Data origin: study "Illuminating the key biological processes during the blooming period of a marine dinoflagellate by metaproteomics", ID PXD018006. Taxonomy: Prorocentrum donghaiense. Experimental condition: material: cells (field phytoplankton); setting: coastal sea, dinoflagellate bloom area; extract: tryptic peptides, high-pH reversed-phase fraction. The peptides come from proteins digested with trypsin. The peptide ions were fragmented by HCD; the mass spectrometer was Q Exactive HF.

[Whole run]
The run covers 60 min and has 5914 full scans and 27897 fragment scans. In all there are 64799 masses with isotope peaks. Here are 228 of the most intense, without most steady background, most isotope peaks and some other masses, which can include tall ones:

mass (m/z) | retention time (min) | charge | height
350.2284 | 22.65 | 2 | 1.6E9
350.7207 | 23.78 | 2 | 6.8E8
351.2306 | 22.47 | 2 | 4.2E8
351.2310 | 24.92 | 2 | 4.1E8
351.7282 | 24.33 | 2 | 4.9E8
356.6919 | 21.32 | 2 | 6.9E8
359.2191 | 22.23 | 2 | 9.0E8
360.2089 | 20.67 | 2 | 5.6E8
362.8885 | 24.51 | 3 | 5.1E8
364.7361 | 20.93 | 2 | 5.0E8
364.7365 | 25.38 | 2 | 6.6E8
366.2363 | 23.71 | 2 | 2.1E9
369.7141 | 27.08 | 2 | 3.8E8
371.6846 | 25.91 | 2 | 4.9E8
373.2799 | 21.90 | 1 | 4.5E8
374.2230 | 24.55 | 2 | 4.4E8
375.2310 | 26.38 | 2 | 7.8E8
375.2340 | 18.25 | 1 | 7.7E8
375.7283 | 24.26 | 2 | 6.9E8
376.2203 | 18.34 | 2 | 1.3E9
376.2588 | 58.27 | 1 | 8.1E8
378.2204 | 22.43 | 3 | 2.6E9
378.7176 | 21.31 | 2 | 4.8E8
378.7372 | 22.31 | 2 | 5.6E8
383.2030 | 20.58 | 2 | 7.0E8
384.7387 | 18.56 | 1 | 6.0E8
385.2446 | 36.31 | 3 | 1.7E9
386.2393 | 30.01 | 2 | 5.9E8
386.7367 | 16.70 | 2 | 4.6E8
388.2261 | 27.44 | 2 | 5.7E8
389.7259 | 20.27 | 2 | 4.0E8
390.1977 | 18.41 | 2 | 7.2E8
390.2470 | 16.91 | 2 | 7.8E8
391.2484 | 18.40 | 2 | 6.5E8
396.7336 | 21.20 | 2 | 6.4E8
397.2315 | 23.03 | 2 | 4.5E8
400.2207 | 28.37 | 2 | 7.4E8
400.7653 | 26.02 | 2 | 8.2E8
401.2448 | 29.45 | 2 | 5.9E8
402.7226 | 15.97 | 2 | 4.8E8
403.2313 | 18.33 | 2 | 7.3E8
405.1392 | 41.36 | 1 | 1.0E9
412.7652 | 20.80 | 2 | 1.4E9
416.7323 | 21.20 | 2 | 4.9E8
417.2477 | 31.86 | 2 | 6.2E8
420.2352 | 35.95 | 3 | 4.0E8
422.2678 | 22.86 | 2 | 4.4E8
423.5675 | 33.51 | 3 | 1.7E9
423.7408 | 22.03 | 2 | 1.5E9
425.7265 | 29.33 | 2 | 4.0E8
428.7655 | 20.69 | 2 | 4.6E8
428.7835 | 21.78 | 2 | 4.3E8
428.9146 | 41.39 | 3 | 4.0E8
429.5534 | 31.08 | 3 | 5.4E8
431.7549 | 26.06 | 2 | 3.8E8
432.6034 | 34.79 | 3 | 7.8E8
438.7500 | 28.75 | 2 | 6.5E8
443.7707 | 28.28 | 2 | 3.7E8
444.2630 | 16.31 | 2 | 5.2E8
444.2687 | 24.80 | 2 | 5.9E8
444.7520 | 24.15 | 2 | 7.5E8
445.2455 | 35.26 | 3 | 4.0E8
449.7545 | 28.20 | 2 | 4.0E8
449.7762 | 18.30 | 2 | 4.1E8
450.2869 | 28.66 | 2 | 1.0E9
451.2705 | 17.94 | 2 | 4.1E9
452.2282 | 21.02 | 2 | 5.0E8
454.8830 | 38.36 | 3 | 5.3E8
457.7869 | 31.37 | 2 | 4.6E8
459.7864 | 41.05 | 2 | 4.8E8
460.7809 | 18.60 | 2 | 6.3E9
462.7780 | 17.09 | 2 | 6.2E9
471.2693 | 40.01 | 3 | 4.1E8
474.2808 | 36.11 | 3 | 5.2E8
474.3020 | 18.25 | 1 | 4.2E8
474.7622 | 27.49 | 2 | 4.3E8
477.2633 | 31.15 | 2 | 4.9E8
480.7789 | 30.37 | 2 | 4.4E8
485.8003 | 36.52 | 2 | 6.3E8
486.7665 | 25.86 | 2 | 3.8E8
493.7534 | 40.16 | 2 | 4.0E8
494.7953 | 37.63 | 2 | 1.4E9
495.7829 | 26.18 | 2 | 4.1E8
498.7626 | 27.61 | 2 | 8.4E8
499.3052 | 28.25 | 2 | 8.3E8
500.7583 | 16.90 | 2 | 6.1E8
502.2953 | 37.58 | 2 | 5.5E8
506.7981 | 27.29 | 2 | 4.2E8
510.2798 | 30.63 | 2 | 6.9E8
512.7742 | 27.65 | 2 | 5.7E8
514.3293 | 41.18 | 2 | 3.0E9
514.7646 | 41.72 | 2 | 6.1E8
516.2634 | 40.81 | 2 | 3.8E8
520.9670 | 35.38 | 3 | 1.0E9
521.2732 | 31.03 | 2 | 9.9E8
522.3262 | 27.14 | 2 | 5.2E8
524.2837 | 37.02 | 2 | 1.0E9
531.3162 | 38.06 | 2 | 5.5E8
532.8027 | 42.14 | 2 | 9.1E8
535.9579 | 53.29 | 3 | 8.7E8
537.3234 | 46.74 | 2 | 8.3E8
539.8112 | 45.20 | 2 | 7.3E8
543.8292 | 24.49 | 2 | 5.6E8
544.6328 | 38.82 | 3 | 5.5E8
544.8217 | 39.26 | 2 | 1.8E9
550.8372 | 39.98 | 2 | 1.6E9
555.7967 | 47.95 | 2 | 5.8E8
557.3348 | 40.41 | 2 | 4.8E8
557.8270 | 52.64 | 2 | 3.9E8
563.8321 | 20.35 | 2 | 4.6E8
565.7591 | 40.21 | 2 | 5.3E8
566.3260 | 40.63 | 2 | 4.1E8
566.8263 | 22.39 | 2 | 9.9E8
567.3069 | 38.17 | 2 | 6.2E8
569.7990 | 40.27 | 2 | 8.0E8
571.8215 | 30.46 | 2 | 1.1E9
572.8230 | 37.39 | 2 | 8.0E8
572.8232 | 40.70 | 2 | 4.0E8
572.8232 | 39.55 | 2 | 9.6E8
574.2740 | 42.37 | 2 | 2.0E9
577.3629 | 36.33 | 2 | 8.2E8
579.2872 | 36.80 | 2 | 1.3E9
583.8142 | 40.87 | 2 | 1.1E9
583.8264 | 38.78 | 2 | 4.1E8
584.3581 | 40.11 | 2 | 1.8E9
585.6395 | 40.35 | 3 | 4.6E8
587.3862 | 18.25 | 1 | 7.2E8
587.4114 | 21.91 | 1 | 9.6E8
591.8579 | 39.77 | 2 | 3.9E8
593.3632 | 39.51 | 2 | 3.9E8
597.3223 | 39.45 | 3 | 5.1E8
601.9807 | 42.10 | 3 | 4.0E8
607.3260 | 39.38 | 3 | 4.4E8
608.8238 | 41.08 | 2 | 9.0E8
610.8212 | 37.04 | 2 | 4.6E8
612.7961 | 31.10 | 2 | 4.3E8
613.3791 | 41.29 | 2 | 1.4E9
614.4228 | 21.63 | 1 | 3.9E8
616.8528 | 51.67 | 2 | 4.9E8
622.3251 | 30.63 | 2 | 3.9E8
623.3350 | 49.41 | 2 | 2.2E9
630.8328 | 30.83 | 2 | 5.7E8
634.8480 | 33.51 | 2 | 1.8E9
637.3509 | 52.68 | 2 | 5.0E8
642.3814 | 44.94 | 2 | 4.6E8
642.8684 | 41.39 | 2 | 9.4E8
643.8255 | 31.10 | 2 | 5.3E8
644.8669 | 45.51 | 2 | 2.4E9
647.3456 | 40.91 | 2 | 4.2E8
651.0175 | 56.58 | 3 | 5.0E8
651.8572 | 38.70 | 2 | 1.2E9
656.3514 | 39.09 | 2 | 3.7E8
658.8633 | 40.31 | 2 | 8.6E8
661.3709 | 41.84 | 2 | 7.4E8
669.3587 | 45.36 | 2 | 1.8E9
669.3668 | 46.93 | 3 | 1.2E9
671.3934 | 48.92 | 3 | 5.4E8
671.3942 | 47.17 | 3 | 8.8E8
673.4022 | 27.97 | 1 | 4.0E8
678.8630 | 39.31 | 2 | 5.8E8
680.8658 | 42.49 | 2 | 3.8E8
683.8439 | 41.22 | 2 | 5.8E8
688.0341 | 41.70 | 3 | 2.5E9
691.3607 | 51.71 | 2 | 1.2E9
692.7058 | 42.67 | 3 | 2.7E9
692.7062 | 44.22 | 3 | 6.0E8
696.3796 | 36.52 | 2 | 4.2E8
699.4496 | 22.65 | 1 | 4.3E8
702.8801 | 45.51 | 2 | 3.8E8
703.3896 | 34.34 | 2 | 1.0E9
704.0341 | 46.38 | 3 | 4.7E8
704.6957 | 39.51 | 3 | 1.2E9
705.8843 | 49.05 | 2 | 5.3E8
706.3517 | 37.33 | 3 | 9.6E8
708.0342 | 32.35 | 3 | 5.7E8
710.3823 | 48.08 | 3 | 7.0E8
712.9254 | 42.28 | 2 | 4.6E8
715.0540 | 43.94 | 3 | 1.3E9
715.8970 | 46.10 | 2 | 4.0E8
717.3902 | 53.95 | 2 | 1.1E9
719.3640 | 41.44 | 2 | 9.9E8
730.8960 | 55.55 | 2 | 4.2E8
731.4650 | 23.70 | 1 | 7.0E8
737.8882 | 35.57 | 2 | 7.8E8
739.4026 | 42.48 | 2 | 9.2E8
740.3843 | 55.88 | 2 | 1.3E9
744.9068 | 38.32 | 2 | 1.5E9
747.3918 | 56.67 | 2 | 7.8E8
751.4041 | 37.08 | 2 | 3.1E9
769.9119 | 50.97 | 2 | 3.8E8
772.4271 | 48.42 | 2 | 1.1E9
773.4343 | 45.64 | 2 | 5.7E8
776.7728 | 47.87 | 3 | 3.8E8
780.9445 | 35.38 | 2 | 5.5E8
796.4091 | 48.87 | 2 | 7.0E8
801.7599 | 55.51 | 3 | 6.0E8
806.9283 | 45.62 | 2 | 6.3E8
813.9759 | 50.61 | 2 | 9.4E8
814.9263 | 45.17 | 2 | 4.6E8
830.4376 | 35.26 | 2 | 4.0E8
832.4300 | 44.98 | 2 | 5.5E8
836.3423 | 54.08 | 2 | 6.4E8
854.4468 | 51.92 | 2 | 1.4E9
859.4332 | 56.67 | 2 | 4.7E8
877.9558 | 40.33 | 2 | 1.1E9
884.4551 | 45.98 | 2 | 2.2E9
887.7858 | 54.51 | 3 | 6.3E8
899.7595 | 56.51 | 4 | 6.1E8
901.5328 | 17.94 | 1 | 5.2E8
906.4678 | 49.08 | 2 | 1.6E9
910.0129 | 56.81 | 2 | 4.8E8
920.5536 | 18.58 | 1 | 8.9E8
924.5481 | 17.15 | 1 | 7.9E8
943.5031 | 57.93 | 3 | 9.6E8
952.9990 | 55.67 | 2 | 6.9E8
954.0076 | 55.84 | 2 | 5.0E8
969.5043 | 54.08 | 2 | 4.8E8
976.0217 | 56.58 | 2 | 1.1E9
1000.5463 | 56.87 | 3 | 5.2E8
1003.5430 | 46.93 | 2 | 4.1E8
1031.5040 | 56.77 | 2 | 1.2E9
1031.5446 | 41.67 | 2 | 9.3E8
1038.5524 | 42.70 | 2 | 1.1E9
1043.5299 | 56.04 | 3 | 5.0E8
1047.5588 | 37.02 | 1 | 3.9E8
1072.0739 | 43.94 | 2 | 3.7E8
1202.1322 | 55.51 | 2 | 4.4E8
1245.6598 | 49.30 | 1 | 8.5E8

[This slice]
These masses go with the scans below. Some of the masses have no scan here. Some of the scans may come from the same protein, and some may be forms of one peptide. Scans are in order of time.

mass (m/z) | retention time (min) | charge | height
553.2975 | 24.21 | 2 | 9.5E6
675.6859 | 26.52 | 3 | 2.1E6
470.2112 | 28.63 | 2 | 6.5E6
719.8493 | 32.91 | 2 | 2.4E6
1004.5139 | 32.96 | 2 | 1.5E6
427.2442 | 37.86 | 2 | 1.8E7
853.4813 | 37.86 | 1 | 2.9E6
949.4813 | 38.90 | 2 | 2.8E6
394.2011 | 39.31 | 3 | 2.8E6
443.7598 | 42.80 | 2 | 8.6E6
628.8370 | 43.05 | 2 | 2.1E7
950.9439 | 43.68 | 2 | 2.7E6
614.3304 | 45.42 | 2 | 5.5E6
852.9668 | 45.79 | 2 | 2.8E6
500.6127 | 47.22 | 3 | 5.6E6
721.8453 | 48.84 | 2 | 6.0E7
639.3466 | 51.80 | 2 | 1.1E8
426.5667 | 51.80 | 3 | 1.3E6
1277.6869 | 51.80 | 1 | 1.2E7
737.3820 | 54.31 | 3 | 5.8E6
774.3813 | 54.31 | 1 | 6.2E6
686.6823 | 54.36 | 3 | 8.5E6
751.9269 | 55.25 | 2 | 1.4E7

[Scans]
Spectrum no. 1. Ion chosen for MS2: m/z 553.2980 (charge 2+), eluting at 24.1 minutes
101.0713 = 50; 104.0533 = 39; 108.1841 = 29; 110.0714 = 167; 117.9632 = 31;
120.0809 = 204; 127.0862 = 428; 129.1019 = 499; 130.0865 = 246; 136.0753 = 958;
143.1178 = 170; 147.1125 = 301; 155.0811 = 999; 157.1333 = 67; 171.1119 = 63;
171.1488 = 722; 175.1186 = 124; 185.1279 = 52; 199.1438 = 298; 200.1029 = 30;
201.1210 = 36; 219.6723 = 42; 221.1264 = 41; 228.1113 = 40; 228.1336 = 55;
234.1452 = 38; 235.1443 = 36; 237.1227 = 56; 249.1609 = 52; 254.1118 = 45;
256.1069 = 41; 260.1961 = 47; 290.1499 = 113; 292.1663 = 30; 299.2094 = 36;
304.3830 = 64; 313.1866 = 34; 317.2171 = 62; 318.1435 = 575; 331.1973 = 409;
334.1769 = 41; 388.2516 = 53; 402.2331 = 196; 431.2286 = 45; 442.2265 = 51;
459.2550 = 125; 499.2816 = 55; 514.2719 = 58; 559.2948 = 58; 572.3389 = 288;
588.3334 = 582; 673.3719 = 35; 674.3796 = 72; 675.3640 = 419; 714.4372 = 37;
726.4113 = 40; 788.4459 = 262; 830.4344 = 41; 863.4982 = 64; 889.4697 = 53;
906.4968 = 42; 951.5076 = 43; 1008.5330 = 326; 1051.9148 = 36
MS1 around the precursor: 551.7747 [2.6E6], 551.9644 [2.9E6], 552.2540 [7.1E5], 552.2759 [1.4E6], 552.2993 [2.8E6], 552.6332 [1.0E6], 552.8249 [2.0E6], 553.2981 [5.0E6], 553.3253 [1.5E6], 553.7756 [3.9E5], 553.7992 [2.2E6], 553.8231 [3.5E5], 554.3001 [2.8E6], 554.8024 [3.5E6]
Interpreted peaks:
- 147.1125: y1 +K
- 260.1961: y2 +L
- 317.2171: y3 +G
- 588.3334: y6 +PSS
- 675.3640: y7 +S
- 788.4459: y8 +L
- 951.5076: y9 +Y
- 1008.5330: y10 +G
- 155.0811: b2 +PG
- 318.1435: b3 +Y
- 431.2286: b4 +L
- 129.1019: y1-H2O
- 130.0865: y1-NH3
- 299.2094: y3-H2O
- 127.0862: a2
- 290.1499: a3
- 143.1178: int. GL-CO
- 171.1119: int. GL
- 201.1210: int. LS
- 334.1769: int. GYL
- 442.2265: int. PSSGL
- 136.0753: Y immonium
Candidates:
  PGYLSPSSGLK (99%)
Protein: Uncharacterized protein (PCOR1329_LOCUS20002, A0ABN9RH50, Prorocentrum cordatum)

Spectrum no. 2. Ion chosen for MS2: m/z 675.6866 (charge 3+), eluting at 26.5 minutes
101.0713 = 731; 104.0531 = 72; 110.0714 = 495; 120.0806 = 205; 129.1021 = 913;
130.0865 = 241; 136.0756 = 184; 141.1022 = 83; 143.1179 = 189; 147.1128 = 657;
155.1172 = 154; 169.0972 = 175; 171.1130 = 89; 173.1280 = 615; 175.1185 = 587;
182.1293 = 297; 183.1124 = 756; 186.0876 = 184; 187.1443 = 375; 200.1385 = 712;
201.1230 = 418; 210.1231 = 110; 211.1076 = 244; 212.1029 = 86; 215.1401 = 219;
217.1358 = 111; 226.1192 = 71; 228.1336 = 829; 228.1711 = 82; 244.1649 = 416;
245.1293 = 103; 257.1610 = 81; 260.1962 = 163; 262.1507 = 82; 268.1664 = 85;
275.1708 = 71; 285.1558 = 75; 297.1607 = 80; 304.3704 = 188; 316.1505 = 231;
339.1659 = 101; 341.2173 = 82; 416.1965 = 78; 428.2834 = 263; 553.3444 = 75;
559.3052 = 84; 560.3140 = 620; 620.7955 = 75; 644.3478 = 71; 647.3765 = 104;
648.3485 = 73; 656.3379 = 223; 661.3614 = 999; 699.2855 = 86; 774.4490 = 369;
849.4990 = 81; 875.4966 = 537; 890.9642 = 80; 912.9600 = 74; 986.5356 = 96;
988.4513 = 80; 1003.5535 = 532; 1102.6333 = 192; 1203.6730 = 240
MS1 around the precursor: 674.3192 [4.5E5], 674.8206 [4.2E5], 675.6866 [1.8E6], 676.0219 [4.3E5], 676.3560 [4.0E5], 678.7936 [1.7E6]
Interpreted peaks:
- 175.1185: y1 +R
- 262.1507: y2 +S
- 560.3140: y5 +GQI
- 661.3614: y6 +T
- 774.4490: y7 +L
- 875.4966: y8 +T
- 1003.5535: y9 +Q
- 1102.6333: y10 +V
- 1203.6730: y11 +T
- 228.1336: b2 +QV
- 245.1293: y2-NH3
- 986.5356: y9-NH3
- 890.9642: y16-NH3²⁺
- 210.1231: b2-H2O
- 211.1076: b2-NH3
- 339.1659: b3-NH3
- 101.0713: a1
- 200.1385: a2
- 173.1280: int. TV-CO
- 183.1124: int. TV-H2O
- 186.0876: int. GQ
- 187.1443: int. TL-CO
- 201.1230: int. TV
- 215.1401: int. TL
- 110.0714: H immonium
Candidates:
  QVQNNTHTVQTLTGQISR (99%)
Protein: Uncharacterized protein (PCOR1329_LOCUS70428, A0ABN9WTP4, Prorocentrum cordatum)

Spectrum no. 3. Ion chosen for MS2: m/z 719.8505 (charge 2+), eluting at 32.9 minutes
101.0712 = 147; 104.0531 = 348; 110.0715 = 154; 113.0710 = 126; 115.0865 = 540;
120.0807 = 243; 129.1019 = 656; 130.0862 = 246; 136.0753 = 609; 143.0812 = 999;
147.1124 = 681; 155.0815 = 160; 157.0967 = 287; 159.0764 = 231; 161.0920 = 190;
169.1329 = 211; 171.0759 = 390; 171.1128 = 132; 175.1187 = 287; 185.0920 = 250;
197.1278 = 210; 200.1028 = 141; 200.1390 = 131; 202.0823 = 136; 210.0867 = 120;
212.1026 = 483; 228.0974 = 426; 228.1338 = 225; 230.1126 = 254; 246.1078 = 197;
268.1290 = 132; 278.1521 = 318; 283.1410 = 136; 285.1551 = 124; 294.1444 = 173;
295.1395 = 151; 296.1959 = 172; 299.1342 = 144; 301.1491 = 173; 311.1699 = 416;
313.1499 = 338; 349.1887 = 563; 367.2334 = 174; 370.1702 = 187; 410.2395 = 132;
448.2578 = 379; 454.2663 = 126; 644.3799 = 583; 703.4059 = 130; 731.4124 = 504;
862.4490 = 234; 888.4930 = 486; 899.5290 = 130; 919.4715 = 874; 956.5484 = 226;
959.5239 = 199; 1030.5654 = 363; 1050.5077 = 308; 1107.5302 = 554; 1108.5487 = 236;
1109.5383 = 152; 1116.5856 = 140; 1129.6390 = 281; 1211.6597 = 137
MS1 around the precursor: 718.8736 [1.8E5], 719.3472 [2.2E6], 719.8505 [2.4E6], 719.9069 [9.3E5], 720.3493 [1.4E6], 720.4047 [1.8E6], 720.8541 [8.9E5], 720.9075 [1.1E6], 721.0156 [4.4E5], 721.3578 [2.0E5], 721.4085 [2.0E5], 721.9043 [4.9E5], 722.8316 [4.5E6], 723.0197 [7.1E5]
Interpreted peaks:
- 147.1124: y1 +K
- 278.1521: y2 +M
- 349.1887: y3 +A
- 448.2578: y4 +V
- 644.3799: y6 +PV
- 731.4124: y7 +S
- 862.4490: y8 +M
- 919.4715: y9 +G
- 1050.5077: y10 +M
- 1107.5302: y11 +G
- 143.0812: b2 +AA
- 230.1126: b3 +S
- 129.1019: y1-H2O
- 130.0862: y1-NH3
- 212.1026: b3-H2O
- 313.1499: b4-H2O
- 370.1702: b5-H2O
- 115.0865: a2
- 157.0967: int. SP-CO
- 159.0764: int. AS
- 169.1329: int. PV-CO
- 171.1128: int. VA
- 185.0920: int. SP
- 197.1278: int. PV
- 228.0974: int. STG-H2O
- 246.1078: int. STG
- 296.1959: int. PVV
- 367.2334: int. PVVA
- 104.0531: M immonium
Candidates:
  AASTGMGMSPVVAMK isolated at M+1 (99%)
Protein: DNA topoisomerase (PCOR1329_LOCUS72756, A0ABN9X2B8, Prorocentrum cordatum)

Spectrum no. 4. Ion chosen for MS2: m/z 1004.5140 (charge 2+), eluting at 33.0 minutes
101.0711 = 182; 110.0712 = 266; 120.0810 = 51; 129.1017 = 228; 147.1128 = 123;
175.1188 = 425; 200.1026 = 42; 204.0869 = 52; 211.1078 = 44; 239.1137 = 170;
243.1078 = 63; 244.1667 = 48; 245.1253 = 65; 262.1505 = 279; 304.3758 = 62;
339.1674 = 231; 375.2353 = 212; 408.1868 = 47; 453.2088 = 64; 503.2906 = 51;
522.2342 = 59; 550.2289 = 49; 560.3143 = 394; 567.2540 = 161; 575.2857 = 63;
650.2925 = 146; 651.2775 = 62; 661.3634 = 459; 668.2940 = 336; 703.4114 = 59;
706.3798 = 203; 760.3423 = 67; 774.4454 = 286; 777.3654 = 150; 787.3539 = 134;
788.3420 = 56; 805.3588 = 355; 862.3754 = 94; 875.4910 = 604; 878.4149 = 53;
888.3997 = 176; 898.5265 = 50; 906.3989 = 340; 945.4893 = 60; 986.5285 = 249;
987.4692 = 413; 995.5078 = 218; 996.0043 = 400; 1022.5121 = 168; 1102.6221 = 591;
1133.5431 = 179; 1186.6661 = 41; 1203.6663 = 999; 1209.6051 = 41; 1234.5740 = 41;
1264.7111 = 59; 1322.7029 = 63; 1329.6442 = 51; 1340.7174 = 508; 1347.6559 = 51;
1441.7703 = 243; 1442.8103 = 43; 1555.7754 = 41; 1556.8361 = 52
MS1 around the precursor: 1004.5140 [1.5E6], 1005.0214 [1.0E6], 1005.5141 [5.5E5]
Against scan 2, this peptide measures about 17.02 Da lighter. The peaks in common include scan 2's y1, y2, y5, y6, y7, y8, y10 and y11. Moved by the same mass: that scan's b2 to 211.1078.
Interpreted peaks:
- 175.1188: y1 +R
- 262.1505: y2 +S
- 375.2353: y3 +I
- 503.2906: y4 +Q
- 560.3143: y5 +G
- 661.3634: y6 +T
- 774.4454: y7 +L
- 875.4910: y8 +T
- 1102.6221: y10 +VQ
- 1203.6663: y11 +T
- 1340.7174: y12 +H
- 1441.7703: y13 +T
- 211.1078: b2 +[Gln->pyro-Glu]-QV
- 339.1674: b3 +Q
- 453.2088: b4 +N
- 567.2540: b5 +N
- 668.2940: b6 +T
- 805.3588: b7 +H
- 906.3989: b8 +T
- 1133.5431: b10 +VQ
- 1234.5740: b11 +T
- 1347.6559: b12 +L
- 245.1253: y2-NH3
- 986.5285: y9-NH3
- 1322.7029: y12-H2O
- 550.2289: b5-NH3
- 650.2925: b6-H2O
- 651.2775: b6-NH3
- 787.3539: b7-H2O
- 788.3420: b7-NH3
- 888.3997: b8-H2O
- 987.4692: b9-H2O
- 1329.6442: b12-H2O
- 777.3654: a7
- 878.4149: a8
- 995.5078: prec-H2O²⁺
- 996.0043: prec-NH3²⁺
- 239.1137: int. TH
- 243.1078: int. QN
- 101.0711: Q immonium
- 110.0712: H immonium
Candidates:
  [Gln->pyro-Glu]-QVQNNTHTVQTLTGQISR (99%)
Protein: Uncharacterized protein (PCOR1329_LOCUS70428, A0ABN9WTP4, Prorocentrum cordatum)

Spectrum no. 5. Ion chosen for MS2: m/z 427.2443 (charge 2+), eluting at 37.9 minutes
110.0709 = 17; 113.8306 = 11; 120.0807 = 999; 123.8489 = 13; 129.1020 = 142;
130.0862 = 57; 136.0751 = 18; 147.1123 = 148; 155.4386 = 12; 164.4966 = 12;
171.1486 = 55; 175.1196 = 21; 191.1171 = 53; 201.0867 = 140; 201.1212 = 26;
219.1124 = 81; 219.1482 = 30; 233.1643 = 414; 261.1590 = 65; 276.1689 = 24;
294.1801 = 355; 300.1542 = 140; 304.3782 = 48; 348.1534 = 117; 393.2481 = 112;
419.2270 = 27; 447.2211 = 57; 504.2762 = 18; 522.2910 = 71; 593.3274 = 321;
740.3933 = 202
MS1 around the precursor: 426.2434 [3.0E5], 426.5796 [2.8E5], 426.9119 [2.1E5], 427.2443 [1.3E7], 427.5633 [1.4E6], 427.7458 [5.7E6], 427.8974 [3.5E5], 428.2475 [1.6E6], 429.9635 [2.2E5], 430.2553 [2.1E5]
Interpreted peaks:
- 147.1123: y1 +K
- 294.1801: y2 +F
- 393.2481: y3 +V
- 522.2910: y4 +E
- 593.3274: y5 +A
- 740.3933: y6 +F
- 261.1590: b2 +LF
- 129.1020: y1-H2O
- 130.0862: y1-NH3
- 276.1689: y2-H2O
- 504.2762: y4-H2O
- 233.1643: a2
- 191.1171: int. FA-CO
- 201.0867: int. AE
- 219.1124: int. FA
- 300.1542: int. AEV
- 348.1534: int. FAE
- 447.2211: int. FAEV
- 120.0807: F immonium
Candidates:
  LFAEVFK (99%)
Protein: WGR domain-containing protein (PCOR1329_LOCUS64680, A0ABN9W799, Prorocentrum cordatum)

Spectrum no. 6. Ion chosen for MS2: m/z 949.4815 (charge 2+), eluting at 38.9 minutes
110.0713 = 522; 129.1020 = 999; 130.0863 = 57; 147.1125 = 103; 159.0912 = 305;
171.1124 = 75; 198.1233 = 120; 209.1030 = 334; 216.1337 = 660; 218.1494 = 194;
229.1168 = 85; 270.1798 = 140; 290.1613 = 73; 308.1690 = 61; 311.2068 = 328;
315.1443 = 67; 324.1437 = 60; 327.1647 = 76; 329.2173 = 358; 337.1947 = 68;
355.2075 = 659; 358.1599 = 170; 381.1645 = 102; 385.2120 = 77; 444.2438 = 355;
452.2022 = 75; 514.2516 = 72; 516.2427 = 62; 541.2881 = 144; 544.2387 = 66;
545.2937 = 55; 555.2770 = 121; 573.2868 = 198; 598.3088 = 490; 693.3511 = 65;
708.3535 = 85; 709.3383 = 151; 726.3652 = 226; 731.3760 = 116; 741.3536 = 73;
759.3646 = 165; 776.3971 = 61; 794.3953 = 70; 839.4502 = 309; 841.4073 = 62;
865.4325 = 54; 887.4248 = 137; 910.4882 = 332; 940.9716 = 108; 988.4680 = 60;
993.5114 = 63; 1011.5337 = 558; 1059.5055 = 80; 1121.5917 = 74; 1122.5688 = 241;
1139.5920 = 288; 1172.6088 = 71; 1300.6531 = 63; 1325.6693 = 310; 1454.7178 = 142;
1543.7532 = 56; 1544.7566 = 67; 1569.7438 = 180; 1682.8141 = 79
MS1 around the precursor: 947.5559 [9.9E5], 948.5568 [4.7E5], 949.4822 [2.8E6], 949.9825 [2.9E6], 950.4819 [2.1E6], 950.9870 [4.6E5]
Interpreted peaks: none made
Candidates: none found

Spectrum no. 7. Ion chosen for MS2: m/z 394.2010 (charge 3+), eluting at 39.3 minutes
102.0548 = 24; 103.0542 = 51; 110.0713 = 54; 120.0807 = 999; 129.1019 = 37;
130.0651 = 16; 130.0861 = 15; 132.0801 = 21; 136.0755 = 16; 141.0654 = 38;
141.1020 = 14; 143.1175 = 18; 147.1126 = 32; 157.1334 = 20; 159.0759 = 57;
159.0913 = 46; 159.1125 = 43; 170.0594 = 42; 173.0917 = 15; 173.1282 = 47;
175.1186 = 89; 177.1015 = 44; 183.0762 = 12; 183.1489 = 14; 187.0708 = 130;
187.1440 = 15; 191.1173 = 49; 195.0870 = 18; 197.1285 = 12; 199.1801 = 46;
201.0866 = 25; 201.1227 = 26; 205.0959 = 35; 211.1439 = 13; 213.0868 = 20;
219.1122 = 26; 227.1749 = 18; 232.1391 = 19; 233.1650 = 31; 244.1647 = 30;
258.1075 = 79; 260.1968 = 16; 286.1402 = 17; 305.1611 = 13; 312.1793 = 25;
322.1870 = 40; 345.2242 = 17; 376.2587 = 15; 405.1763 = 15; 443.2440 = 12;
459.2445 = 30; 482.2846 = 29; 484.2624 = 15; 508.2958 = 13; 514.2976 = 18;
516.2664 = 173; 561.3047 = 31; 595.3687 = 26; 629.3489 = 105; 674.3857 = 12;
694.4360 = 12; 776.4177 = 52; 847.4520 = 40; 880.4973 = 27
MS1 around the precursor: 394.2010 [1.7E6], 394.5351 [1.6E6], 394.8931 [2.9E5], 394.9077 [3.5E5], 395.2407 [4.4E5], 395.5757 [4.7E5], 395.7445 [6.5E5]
Interpreted peaks:
- 175.1186: y1 +R
- 322.1870: y2 +F
- 459.2445: y3 +H
- 516.2664: y4 +G
- 629.3489: y5 +L
- 776.4177: y6 +F
- 847.4520: y7 +A
- 205.0959: b2 +FG
- 405.1763: b4 +EA
- 305.1611: y2-NH3
- 177.1015: a2
- 159.0759: int. GE-CO
- 173.0917: int. EA-CO
- 183.0762: int. EA-H2O
- 187.0708: int. GE
- 191.1173: int. AF-CO
- 195.0870: int. GH
- 201.0866: int. EA
- 219.1122: int. AF
- 258.1075: int. GEA
- 102.0548: E immonium
- 110.0713: H immonium
- 120.0807: F immonium
Candidates:
  FGEAFLGHFR (99%)
Protein: Dynamin N-terminal domain-containing protein (PCOR1329_LOCUS26069, A0ABN9S376, Prorocentrum cordatum)

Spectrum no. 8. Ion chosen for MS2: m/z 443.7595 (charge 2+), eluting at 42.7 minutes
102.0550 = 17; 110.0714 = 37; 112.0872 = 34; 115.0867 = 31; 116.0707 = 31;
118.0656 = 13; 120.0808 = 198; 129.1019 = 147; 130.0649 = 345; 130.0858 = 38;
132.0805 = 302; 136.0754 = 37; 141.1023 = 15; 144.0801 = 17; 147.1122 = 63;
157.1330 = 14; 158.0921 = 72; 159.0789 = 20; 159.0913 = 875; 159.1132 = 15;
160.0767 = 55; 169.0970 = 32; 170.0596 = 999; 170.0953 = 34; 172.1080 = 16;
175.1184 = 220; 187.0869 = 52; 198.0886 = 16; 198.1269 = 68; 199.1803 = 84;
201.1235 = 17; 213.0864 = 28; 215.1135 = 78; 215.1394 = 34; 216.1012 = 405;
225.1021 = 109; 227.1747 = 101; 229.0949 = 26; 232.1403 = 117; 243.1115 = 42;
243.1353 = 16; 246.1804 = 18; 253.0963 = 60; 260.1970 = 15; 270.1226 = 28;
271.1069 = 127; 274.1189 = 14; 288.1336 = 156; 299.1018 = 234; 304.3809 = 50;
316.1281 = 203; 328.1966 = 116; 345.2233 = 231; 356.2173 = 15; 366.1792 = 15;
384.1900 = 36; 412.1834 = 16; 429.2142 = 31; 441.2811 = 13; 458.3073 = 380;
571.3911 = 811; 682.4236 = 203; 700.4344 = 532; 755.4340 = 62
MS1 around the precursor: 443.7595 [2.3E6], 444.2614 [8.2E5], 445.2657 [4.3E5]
Interpreted peaks:
- 175.1184: y1 +R
- 232.1403: y2 +G
- 345.2233: y3 +L
- 458.3073: y4 +L
- 571.3911: y5 +L
- 700.4344: y6 +E
- 316.1281: b2 +WE
- 429.2142: b3 +L
- 158.0921: y1-NH3
- 215.1135: y2-NH3
- 328.1966: y3-NH3
- 441.2811: y4-NH3
- 682.4236: y6-H2O
- 288.1336: a2
- 199.1803: int. LL-CO
- 215.1394: int. EL-CO
- 227.1747: int. LL
- 243.1353: int. EL
- 356.2173: int. ELL
- 102.0550: E immonium
- 112.0872: R-NH3 immonium
- 159.0913: W immonium
Candidates:
  WELLLGR (99%)
Protein: Uncharacterized protein (PCOR1329_LOCUS2873, A0ABN9PPC2, Prorocentrum cordatum)

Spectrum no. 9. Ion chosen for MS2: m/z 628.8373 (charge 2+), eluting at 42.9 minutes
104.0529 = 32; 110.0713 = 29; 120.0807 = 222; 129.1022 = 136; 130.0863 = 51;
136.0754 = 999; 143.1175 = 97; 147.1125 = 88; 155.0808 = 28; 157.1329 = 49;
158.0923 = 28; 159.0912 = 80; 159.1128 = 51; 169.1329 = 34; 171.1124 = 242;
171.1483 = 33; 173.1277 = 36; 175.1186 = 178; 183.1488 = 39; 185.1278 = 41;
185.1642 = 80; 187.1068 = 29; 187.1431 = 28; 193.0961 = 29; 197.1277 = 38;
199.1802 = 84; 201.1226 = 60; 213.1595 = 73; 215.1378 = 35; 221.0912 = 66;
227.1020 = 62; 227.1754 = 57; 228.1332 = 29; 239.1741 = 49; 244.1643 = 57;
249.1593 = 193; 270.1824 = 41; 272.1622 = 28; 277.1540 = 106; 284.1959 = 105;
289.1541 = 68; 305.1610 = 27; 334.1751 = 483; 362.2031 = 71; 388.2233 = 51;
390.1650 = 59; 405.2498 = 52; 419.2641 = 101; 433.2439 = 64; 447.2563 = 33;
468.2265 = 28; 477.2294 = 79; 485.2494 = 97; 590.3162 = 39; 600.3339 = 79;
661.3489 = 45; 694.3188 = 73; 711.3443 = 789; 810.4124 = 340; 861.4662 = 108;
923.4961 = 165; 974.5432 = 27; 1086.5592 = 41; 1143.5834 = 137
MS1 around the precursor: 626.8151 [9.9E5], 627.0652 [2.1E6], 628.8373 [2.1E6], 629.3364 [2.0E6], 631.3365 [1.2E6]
Interpreted peaks:
- 175.1186: y1 +R
- 485.2494: y3 +YF
- 711.3443: y5 +PE
- 810.4124: y6 +V
- 923.4961: y7 +I
- 1086.5592: y8 +Y
- 1143.5834: y9 +G
- 171.1124: b2 +IG
- 334.1751: b3 +Y
- 447.2563: b4 +I
- 158.0923: y1-NH3
- 305.1610: y2-NH3
- 468.2265: y3-NH3
- 694.3188: y5-NH3
- 143.1175: a2
- 419.2641: a4
- 169.1329: int. VP-CO
- 185.1642: int. IV-CO
- 193.0961: int. GY-CO
- 197.1277: int. VP
- 213.1595: int. IV
- 221.0912: int. GY
- 227.1020: int. PE
- 249.1593: int. YI-CO
- 277.1540: int. YI
- 390.1650: int. PEY
- 433.2439: int. GYIV
- 120.0807: F immonium
- 136.0754: Y immonium
Candidates:
  IGYIVPEYFR (65%)
  LGYIVPEYFR (35%)
The sequence fits with Ile and with Leu.
Protein: Uncharacterized protein (PCOR1329_LOCUS20002, A0ABN9RH50, Prorocentrum cordatum)

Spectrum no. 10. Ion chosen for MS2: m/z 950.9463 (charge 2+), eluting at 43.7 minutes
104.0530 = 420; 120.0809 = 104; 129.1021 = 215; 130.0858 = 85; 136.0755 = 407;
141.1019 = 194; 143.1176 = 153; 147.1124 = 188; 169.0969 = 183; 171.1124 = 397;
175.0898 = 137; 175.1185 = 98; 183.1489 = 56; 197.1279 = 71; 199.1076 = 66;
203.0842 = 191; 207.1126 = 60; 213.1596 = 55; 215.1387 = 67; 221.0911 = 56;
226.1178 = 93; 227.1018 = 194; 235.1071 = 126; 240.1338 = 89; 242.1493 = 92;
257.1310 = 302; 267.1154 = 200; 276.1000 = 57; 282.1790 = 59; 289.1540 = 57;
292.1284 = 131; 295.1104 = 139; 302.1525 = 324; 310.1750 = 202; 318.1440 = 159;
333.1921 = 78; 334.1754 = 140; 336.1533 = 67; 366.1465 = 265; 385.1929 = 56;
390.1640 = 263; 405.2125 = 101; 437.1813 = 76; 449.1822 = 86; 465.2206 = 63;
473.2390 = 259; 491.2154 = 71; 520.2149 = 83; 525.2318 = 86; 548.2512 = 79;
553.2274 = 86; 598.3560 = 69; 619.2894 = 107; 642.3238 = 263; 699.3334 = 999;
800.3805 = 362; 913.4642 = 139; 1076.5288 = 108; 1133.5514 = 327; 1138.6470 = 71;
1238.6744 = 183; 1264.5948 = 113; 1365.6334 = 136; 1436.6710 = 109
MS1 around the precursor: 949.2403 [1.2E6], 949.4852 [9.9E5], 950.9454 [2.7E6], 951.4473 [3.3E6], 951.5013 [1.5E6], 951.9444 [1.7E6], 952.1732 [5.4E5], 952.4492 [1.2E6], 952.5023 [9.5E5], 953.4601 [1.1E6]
Interpreted peaks:
- 147.1124: y1 +K
- 310.1750: y2 +Y
- 699.3334: y5 +P[Oxidation]EF
- 800.3805: y6 +T
- 913.4642: y7 +I
- 1076.5288: y8 +Y
- 1133.5514: y9 +G
- 1264.5948: y10 +M
- 1365.6334: y11 +T
- 1436.6710: y12 +A
- 171.1124: b2 +VA
- 302.1525: b3 +M
- 465.2206: b4 +Y
- 129.1021: y1-H2O
- 130.0858: y1-NH3
- 619.2894: b6-H2O
- 143.1176: a2
- 175.0898: int. AM-CO
- 197.1279: int. IT-H2O
- 203.0842: int. AM
- 207.1126: int. YA-CO
- 215.1387: int. IT
- 221.0911: int. GY
- 235.1071: int. YA
- 267.1154: int. MY-CO
- 295.1104: int. MY
- 318.1440: int. YAT-H2O
- 334.1754: int. GYI
- 336.1533: int. YAT
- 366.1465: int. AMY
- 390.1640: int. P[Oxidation]EF
- 437.1813: int. AMYA
- 491.2154: int. TP[Oxidation]EF
- 553.2274: int. P[Oxidation]EFY
- 104.0530: M immonium
- 120.0809: F immonium
- 136.0755: Y immonium
Candidates:
  VAMYATMGYITP[Oxidation]EFYK (40%)
Protein: Uncharacterized protein (PCOR1329_LOCUS20002, A0ABN9RH50, Prorocentrum cordatum), if the peptide is right

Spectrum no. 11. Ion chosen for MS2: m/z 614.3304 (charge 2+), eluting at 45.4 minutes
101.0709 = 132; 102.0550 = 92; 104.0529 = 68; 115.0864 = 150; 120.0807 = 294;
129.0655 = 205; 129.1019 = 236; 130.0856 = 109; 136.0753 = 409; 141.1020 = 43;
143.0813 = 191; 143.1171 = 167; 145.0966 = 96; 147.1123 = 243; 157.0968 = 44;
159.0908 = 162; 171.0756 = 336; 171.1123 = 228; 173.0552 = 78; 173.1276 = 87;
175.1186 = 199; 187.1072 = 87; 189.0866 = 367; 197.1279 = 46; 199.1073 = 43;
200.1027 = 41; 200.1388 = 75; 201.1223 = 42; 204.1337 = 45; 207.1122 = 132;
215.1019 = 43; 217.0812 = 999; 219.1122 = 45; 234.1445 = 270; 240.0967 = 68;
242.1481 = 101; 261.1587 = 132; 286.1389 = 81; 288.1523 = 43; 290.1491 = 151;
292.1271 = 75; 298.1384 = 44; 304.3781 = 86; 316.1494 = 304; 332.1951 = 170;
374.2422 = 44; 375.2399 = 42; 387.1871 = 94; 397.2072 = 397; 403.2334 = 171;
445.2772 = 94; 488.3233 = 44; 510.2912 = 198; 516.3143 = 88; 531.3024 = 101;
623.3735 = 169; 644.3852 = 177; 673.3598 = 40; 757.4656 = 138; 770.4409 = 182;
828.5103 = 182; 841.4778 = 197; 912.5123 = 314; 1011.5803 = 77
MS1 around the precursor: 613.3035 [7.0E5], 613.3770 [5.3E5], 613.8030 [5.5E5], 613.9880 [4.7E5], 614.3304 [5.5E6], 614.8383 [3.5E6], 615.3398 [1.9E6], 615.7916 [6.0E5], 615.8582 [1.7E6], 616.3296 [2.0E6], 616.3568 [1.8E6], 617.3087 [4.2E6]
Interpreted peaks:
- 147.1123: y1 +K
- 234.1445: y2 +S
- 397.2072: y3 +Y
- 510.2912: y4 +L
- 623.3735: y5 +L
- 770.4409: y6 +F
- 841.4778: y7 +A
- 912.5123: y8 +A
- 1011.5803: y9 +V
- 217.0812: b2 +TD
- 316.1494: b3 +V
- 387.1871: b4 +A
- 129.1019: y1-H2O
- 130.0856: y1-NH3
- 298.1384: b3-H2O
- 189.0866: a2
- 288.1523: a3
- 115.0864: int. AA-CO
- 143.0813: int. AA
- 143.1171: int. VA-CO
- 171.1123: int. VA
- 187.1072: int. DV-CO
- 215.1019: int. DV
- 219.1122: int. AF
- 242.1481: int. VAA
- 261.1587: int. FL
- 286.1389: int. DVA
- 290.1491: int. AAF
- 332.1951: int. AFL
- 374.2422: int. FLL
- 403.2334: int. AAFL
- 445.2772: int. AFLL
- 120.0807: F immonium
- 136.0753: Y immonium
Candidates:
  TDVAAFLLYSK (90%)
Protein: Uncharacterized protein (PCOR1329_LOCUS65804, A0ABN9WFC4, Prorocentrum cordatum)

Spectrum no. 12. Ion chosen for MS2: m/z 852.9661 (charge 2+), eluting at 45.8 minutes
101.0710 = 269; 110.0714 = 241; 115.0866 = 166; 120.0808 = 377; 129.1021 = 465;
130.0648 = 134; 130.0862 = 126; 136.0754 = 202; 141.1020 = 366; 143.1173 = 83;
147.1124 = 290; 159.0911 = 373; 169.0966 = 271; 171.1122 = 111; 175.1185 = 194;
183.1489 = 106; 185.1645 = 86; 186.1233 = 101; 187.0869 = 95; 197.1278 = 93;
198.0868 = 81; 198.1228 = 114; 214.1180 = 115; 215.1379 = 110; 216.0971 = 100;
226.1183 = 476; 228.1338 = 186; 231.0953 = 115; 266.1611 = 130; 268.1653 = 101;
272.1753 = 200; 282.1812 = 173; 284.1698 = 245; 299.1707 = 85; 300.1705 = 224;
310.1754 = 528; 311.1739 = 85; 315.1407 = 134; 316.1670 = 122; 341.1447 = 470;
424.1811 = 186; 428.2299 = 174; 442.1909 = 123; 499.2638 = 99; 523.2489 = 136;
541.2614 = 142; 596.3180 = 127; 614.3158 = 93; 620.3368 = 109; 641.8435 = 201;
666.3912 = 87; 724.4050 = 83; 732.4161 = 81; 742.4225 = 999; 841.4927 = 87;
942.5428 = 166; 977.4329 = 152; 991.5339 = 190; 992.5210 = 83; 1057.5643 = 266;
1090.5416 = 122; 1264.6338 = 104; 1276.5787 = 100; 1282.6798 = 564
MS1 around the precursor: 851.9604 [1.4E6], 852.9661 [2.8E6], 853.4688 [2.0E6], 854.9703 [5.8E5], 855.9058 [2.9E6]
Interpreted peaks:
- 147.1124: y1 +K
- 284.1698: y2 +H
- 742.4225: y6
- 841.4927: y7 +V
- 942.5428: y8 +T
- 1057.5643: y9 +D
- 1282.6798: y11 +PQ
- 641.8435: y11²⁺
- 310.1754: b3 +[Gln->pyro-Glu]-QVV
- 129.1021: y1-H2O
- 130.0862: y1-NH3
- 266.1611: y2-H2O
- 724.4050: y6-H2O
- 282.1812: a3
- 341.1447: int. PQD
- 442.1909: int. PQDT
- 499.2638: int. FTLH
- 541.2614: int. PQDTV
- 596.3180: int. PFTLH
- 101.0710: Q immonium
- 110.0714: H immonium
- 120.0808: F immonium
Candidates:
  [Gln->pyro-Glu]-QVVLPQDTVPFTLHK (99%)
Protein: Endonuclease/exonuclease/phosphatase domain-containing protein (PCOR1329_LOCUS27251, A0ABN9S7Q5, Prorocentrum cordatum)

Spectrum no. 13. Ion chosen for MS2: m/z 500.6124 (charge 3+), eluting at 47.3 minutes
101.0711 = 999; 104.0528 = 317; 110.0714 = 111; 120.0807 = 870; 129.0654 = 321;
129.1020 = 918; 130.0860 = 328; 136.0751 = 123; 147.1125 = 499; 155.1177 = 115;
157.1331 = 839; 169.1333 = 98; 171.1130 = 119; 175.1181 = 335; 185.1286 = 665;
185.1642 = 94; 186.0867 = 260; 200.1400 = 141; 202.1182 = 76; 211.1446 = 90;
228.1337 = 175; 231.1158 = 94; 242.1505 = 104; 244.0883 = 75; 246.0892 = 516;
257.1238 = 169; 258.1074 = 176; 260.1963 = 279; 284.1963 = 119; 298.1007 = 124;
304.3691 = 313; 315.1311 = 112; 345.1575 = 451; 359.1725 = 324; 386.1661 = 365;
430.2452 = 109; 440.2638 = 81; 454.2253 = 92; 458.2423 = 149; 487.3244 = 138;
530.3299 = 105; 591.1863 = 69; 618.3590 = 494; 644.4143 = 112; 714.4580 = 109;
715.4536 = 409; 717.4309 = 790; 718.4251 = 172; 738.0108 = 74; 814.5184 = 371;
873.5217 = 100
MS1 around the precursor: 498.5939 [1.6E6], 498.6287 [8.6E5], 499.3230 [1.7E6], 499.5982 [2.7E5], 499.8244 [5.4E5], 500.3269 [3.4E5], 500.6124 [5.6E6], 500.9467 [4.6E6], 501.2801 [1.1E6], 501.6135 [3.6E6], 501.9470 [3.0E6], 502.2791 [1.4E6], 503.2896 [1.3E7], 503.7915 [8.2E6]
Interpreted peaks: none made
Candidates: unknown

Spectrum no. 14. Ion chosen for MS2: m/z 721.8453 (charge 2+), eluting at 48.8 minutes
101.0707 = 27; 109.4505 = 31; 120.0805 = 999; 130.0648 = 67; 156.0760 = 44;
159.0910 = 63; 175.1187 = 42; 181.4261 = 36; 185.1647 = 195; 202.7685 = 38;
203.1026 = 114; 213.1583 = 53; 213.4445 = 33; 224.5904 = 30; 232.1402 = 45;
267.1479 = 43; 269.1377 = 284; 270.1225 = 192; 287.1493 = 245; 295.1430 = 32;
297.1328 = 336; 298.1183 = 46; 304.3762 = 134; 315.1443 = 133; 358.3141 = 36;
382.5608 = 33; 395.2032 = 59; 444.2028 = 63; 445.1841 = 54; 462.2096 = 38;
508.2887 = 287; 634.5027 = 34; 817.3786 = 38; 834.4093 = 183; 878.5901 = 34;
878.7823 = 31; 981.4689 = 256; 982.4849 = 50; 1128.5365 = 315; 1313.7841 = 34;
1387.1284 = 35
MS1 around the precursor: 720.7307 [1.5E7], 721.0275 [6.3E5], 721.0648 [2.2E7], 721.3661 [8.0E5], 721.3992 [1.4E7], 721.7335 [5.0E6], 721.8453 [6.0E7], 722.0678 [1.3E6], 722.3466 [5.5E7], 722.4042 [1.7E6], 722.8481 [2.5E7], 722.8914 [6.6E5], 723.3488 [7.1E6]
Interpreted peaks:
- 175.1187: y1 +R
- 232.1402: y2 +G
- 395.2032: y3 +Y
- 508.2887: y4 +I
- 834.4093: y7 +NPD
- 981.4689: y8 +F
- 1128.5365: y9 +F
- 315.1443: b2 +QW
- 462.2096: b3 +F
- 817.3786: y7-NH3
- 297.1328: b2-H2O
- 298.1183: b2-NH3
- 444.2028: b3-H2O
- 445.1841: b3-NH3
- 101.0707: a1
- 287.1493: a2
- 267.1479: int. FF-CO
- 295.1430: int. FF
- 120.0805: F immonium
- 159.0910: W immonium
Candidates:
  QWFFNPDIYGR (99%)
Protein: Uncharacterized protein (PCOR1329_LOCUS80114, A0ABN9XYV4, Prorocentrum cordatum)

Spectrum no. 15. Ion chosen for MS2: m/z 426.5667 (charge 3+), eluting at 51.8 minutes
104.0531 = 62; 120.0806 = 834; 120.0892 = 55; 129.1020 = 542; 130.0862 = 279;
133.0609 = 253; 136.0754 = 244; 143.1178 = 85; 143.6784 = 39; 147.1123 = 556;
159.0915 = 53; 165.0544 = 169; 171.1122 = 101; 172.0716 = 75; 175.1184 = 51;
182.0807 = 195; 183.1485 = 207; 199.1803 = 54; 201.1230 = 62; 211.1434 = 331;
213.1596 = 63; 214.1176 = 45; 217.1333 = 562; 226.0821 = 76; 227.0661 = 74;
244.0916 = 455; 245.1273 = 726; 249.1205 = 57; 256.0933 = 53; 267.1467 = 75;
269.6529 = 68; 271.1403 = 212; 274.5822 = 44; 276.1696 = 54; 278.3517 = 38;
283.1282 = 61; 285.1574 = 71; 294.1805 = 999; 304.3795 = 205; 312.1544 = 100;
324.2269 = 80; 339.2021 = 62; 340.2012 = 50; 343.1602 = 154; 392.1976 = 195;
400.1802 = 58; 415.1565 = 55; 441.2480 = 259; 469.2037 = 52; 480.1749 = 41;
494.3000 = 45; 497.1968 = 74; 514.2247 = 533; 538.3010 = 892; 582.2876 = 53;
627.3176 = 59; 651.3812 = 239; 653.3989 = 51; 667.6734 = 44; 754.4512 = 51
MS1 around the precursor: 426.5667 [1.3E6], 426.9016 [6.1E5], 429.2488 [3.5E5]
Interpreted peaks:
- 147.1123: y1 +K
- 294.1805: y2 +F
- 441.2480: y3 +F
- 538.3010: y4 +P
- 269.6529: y4²⁺
- 651.3812: y5 +L
- 244.0916: b2 +DQ
- 343.1602: b3 +V
- 514.2247: b5 +NG
- 129.1020: y1-H2O
- 130.0862: y1-NH3
- 276.1696: y2-H2O
- 226.0821: b2-H2O
- 227.0661: b2-NH3
- 497.1968: b5-NH3
- 143.1178: int. GI-CO
- 171.1122: int. GI
- 172.0716: int. NG
- 183.1485: int. LP-CO
- 211.1434: int. LP
- 214.1176: int. VN
- 217.1333: int. PF-CO
- 245.1273: int. PF
- 271.1403: int. VNG
- 285.1574: int. NGI
- 324.2269: int. ILP
- 392.1976: int. PFF
- 120.0806: F immonium
Candidates:
  DQVNGILPFFK (99%)
Protein: Adenylate kinase (PCOR1329_LOCUS63371, A0ABN9W286, Prorocentrum cordatum)

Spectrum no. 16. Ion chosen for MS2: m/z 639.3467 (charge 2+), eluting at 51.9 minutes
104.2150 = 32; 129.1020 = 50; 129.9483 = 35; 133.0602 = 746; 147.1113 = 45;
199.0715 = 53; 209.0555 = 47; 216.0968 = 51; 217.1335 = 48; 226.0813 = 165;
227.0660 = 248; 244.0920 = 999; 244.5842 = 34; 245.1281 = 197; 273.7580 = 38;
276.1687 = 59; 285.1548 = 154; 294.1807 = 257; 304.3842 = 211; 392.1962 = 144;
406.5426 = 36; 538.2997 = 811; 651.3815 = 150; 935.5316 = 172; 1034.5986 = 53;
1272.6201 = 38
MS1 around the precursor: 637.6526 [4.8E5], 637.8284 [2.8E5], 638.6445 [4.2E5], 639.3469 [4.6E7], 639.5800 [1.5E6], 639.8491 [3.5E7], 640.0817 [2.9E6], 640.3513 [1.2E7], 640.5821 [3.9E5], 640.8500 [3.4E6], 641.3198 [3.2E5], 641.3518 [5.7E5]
The same neutral mass as scan 15, in a different charge state and at about the same time. Shared peaks include scan 15's b2, y1, y2, y4 and y5.
Interpreted peaks:
- 147.1113: y1 +K
- 294.1807: y2 +F
- 538.2997: y4 +PF
- 651.3815: y5 +L
- 935.5316: y8 +NGI
- 1034.5986: y9 +V
- 244.0920: b2 +DQ
- 129.1020: y1-H2O
- 276.1687: y2-H2O
- 226.0813: b2-H2O
- 227.0660: b2-NH3
- 216.0968: a2
- 217.1335: int. PF-CO
- 245.1281: int. PF
- 285.1548: int. NGI
- 392.1962: int. PFF
Candidates:
  DQVNGILPFFK (99%)
Protein: Adenylate kinase (PCOR1329_LOCUS63371, A0ABN9W286, Prorocentrum cordatum)

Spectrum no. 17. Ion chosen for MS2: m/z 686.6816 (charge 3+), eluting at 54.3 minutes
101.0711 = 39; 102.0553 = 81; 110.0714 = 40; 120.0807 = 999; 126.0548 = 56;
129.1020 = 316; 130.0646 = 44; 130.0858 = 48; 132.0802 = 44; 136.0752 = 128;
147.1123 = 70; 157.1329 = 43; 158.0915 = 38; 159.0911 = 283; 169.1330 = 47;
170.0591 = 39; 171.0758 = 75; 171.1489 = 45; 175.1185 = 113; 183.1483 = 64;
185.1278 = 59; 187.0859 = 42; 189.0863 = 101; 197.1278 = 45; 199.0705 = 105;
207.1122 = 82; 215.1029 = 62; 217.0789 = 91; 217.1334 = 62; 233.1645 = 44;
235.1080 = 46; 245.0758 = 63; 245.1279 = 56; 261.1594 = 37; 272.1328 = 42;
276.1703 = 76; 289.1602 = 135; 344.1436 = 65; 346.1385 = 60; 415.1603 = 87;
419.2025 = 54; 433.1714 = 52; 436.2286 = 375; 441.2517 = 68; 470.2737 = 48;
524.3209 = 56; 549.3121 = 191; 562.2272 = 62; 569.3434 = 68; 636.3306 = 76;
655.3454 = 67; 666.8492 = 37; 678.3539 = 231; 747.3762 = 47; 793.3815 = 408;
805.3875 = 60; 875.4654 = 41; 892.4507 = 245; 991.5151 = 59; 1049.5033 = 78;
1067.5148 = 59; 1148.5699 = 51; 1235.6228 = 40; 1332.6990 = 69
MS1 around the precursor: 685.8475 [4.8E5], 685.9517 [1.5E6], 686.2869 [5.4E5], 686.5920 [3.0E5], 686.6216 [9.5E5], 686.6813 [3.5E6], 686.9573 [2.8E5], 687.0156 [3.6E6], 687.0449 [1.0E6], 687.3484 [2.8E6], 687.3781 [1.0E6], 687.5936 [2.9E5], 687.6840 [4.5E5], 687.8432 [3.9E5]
Interpreted peaks:
- 175.1185: y1 +R
- 289.1602: y3 +GG
- 436.2286: y4 +F
- 549.3121: y5 +I
- 678.3539: y6 +E
- 793.3815: y7 +D
- 892.4507: y8 +V
- 991.5151: y9 +V
- 1332.6990: y12 +PPF
- 666.8492: y12²⁺
- 217.0789: b2 +ES
- 1067.5148: b9
- 158.0915: y1-NH3
- 272.1328: y3-NH3
- 419.2025: y4-NH3
- 199.0705: b2-H2O
- 346.1385: b3-H2O
- 433.1714: b4-H2O
- 805.3875: b7-H2O
- 1049.5033: b9-H2O
- 1148.5699: b10-H2O
- 102.0553: a1
- 189.0863: a2
- 207.1122: int. SF-CO
- 215.1029: int. VD
- 217.1334: int. PF-CO
- 233.1645: int. IF-CO
- 235.1080: int. SF
- 245.0758: int. DE
- 245.1279: int. PF
- 261.1594: int. IF
- 276.1703: int. FK
- 344.1436: int. VDE
- 470.2737: int. FKPP
- 655.3454: int. PPFVVD
- 120.0807: F immonium
Candidates:
  ESFSFKPPFVVDEIFGGR (99%)
Protein: COPA/B second beta-propeller domain-containing protein (PCOR1329_LOCUS22429, A0ABN9RP23, Prorocentrum cordatum)

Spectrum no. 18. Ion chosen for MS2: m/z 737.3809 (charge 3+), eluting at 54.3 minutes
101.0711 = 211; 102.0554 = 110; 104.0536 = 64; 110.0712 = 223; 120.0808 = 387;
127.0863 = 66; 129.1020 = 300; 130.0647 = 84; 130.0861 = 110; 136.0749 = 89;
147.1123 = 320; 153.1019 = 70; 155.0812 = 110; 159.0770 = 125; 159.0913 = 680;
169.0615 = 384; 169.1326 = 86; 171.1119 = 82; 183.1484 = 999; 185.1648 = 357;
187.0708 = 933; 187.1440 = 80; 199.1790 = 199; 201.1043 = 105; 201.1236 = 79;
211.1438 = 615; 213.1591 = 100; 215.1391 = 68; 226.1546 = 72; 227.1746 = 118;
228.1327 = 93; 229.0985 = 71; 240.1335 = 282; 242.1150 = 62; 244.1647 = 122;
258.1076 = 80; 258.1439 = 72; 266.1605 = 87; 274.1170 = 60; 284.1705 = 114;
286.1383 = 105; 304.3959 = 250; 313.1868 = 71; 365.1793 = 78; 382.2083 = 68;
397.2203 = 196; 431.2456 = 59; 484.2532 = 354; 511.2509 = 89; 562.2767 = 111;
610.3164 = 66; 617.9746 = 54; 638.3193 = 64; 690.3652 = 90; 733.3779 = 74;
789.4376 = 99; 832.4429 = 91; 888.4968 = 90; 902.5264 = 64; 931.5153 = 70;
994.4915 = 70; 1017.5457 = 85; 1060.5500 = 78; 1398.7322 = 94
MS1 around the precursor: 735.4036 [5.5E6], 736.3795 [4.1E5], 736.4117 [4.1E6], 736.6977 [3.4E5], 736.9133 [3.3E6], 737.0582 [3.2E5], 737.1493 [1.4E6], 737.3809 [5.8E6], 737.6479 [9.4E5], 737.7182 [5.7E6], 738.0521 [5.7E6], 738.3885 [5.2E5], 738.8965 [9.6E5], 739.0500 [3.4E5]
Interpreted peaks:
- 147.1123: y1 +K
- 284.1705: y2 +H
- 562.2767: y4 +MF
- 733.3779: y5 +K[Carbamyl]
- 832.4429: y6 +V
- 931.5153: y7 +V
- 1060.5500: y8 +E
- 187.0708: b2 +EG
- 286.1383: b3 +V
- 129.1020: y1-H2O
- 130.0861: y1-NH3
- 266.1605: y2-H2O
- 169.0615: b2-H2O
- 365.1793: b4-H2O
- 102.0554: a1
- 159.0770: a2
- 258.1439: a3
- 382.2083: int. PGVQ
- 397.2203: int. PLW
- 484.2532: int. PLWS
- 511.2509: int. PGVQE
- 610.3164: int. PGVQEV
- 101.0711: Q immonium
- 104.0536: M immonium
- 110.0712: H immonium
- 120.0808: F immonium
- 159.0913: W immonium
Candidates:
  EGVPLWSPGVQEVVK[Carbamyl]MFHK (90%)
Protein: phosphoserine phosphatase (PCOR1329_LOCUS36583, A0ABN9T8E8, Prorocentrum cordatum)

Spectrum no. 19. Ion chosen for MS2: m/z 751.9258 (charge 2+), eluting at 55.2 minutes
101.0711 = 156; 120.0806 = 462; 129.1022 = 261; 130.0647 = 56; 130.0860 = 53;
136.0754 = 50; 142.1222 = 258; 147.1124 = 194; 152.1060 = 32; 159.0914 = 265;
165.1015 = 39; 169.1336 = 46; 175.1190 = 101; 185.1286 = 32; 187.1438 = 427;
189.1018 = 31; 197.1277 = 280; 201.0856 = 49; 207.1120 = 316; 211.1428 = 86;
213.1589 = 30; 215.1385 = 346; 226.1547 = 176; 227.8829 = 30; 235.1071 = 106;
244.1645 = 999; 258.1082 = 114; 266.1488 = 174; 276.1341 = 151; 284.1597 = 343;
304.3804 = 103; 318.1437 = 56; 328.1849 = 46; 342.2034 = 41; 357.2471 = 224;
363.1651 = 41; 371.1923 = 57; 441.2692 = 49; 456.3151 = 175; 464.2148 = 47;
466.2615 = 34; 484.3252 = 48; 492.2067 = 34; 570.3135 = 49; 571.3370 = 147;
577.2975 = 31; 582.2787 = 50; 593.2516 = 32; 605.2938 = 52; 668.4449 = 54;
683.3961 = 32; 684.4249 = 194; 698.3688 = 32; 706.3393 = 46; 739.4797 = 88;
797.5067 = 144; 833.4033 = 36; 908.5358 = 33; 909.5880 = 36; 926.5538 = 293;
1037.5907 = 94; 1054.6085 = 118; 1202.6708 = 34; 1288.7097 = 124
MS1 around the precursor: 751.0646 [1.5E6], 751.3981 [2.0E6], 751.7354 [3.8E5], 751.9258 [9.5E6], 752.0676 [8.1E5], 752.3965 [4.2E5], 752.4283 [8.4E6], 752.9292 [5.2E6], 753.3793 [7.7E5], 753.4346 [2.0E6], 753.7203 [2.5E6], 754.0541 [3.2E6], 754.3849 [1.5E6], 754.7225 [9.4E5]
Interpreted peaks:
- 147.1124: y1 +K
- 244.1645: y2 +P
- 357.2471: y3 +L
- 456.3151: y4 +V
- 571.3370: y5 +D
- 684.4249: y6 +L
- 797.5067: y7 +I
- 926.5538: y8 +E
- 1054.6085: y9 +Q
- 1288.7097: y11 +SF
- 215.1385: b2 +IT
- 577.2975: b5 +SFQ
- 706.3393: b6 +E
- 129.1022: y1-H2O
- 130.0860: y1-NH3
- 226.1547: y2-H2O
- 908.5358: y8-H2O
- 1037.5907: y9-NH3
- 197.1277: b2-H2O
- 284.1597: b3-H2O
- 187.1438: a2
- 207.1120: int. SF-CO
- 211.1428: int. LP
- 213.1589: int. VL
- 235.1071: int. SF
- 258.1082: int. QE
- 276.1341: int. FQ
- 328.1849: int. LDV
- 342.2034: int. ILD
- 363.1651: int. SFQ
- 371.1923: int. QEI
- 441.2692: int. ILDV
- 464.2148: int. TSFQ
- 492.2067: int. SFQE
- 101.0711: Q immonium
- 120.0806: F immonium
Candidates:
  ITSFQEILDVLPK (99%)
Protein: phosphoserine phosphatase (PCOR1329_LOCUS36583, A0ABN9T8E8, Prorocentrum cordatum)

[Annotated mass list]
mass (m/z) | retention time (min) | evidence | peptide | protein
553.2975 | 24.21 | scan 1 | PGYLSPSSGLK | Uncharacterized protein (A0ABN9RH50)
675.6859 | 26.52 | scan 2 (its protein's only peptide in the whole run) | QVQNNTHTVQTLTGQISR | Uncharacterized protein (A0ABN9WTP4) (rests on one peptide)
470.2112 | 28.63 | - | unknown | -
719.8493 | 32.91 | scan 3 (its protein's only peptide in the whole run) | AASTGMGMSPVVAMK isolated at M+1 | DNA topoisomerase (A0ABN9X2B8) (rests on one peptide)
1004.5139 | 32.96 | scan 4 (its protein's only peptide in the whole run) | [Gln->pyro-Glu]-QVQNNTHTVQTLTGQISR | Uncharacterized protein (A0ABN9WTP4) (rests on one peptide)
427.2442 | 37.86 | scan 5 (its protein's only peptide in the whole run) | LFAEVFK | WGR domain-containing protein (A0ABN9W799) (rests on one peptide)
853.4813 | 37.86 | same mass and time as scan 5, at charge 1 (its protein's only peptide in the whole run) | LFAEVFK | WGR domain-containing protein (A0ABN9W799) (rests on one peptide)
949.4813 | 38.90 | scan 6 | unknown | -
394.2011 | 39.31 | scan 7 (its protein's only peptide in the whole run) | FGEAFLGHFR | Dynamin N-terminal domain-containing protein (A0ABN9S376) (rests on one peptide)
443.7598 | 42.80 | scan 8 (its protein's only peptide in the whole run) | WELLLGR | Uncharacterized protein (A0ABN9PPC2) (rests on one peptide)
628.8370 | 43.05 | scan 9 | IGYIVPEYFR (I or L uncertain) | Uncharacterized protein (A0ABN9RH50)
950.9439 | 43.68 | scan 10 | VAMYATMGYITP[Oxidation]EFYK (only a guess) | Uncharacterized protein (A0ABN9RH50), if the peptide is right
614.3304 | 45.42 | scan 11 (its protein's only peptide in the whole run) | TDVAAFLLYSK | Uncharacterized protein (A0ABN9WFC4) (rests on one peptide)
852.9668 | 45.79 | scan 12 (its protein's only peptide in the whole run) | [Gln->pyro-Glu]-QVVLPQDTVPFTLHK | Endonuclease/exonuclease/phosphatase domain-containing protein (A0ABN9S7Q5) (rests on one peptide)
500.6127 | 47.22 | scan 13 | unknown | -
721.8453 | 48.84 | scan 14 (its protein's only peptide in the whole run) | QWFFNPDIYGR | Uncharacterized protein (A0ABN9XYV4) (rests on one peptide)
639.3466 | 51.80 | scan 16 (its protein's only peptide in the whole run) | DQVNGILPFFK | Adenylate kinase (A0ABN9W286) (rests on one peptide)
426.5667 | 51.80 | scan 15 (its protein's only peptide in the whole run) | DQVNGILPFFK | Adenylate kinase (A0ABN9W286) (rests on one peptide)
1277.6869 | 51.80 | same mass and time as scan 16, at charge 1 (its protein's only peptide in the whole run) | DQVNGILPFFK | Adenylate kinase (A0ABN9W286) (rests on one peptide)
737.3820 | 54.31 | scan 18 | EGVPLWSPGVQEVVK[Carbamyl]MFHK | phosphoserine phosphatase (A0ABN9T8E8)
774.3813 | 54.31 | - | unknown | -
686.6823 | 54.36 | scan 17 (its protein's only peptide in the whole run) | ESFSFKPPFVVDEIFGGR | COPA/B second beta-propeller domain-containing protein (A0ABN9RP23) (rests on one peptide)
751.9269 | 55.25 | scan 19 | ITSFQEILDVLPK | phosphoserine phosphatase (A0ABN9T8E8)

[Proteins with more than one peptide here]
- Scans 1 and 9: 2 peptides of Uncharacterized protein (PCOR1329_LOCUS20002, A0ABN9RH50, Prorocentrum cordatum). These scans cover residues 155-165 and 1548-1557 of its 2208 residues. Scan 10 may belong here too.
- Scans 18 and 19: 2 peptides of phosphoserine phosphatase (PCOR1329_LOCUS36583, A0ABN9T8E8, Prorocentrum cordatum). These scans cover residues 151-169 and 284-296 of its 631 residues.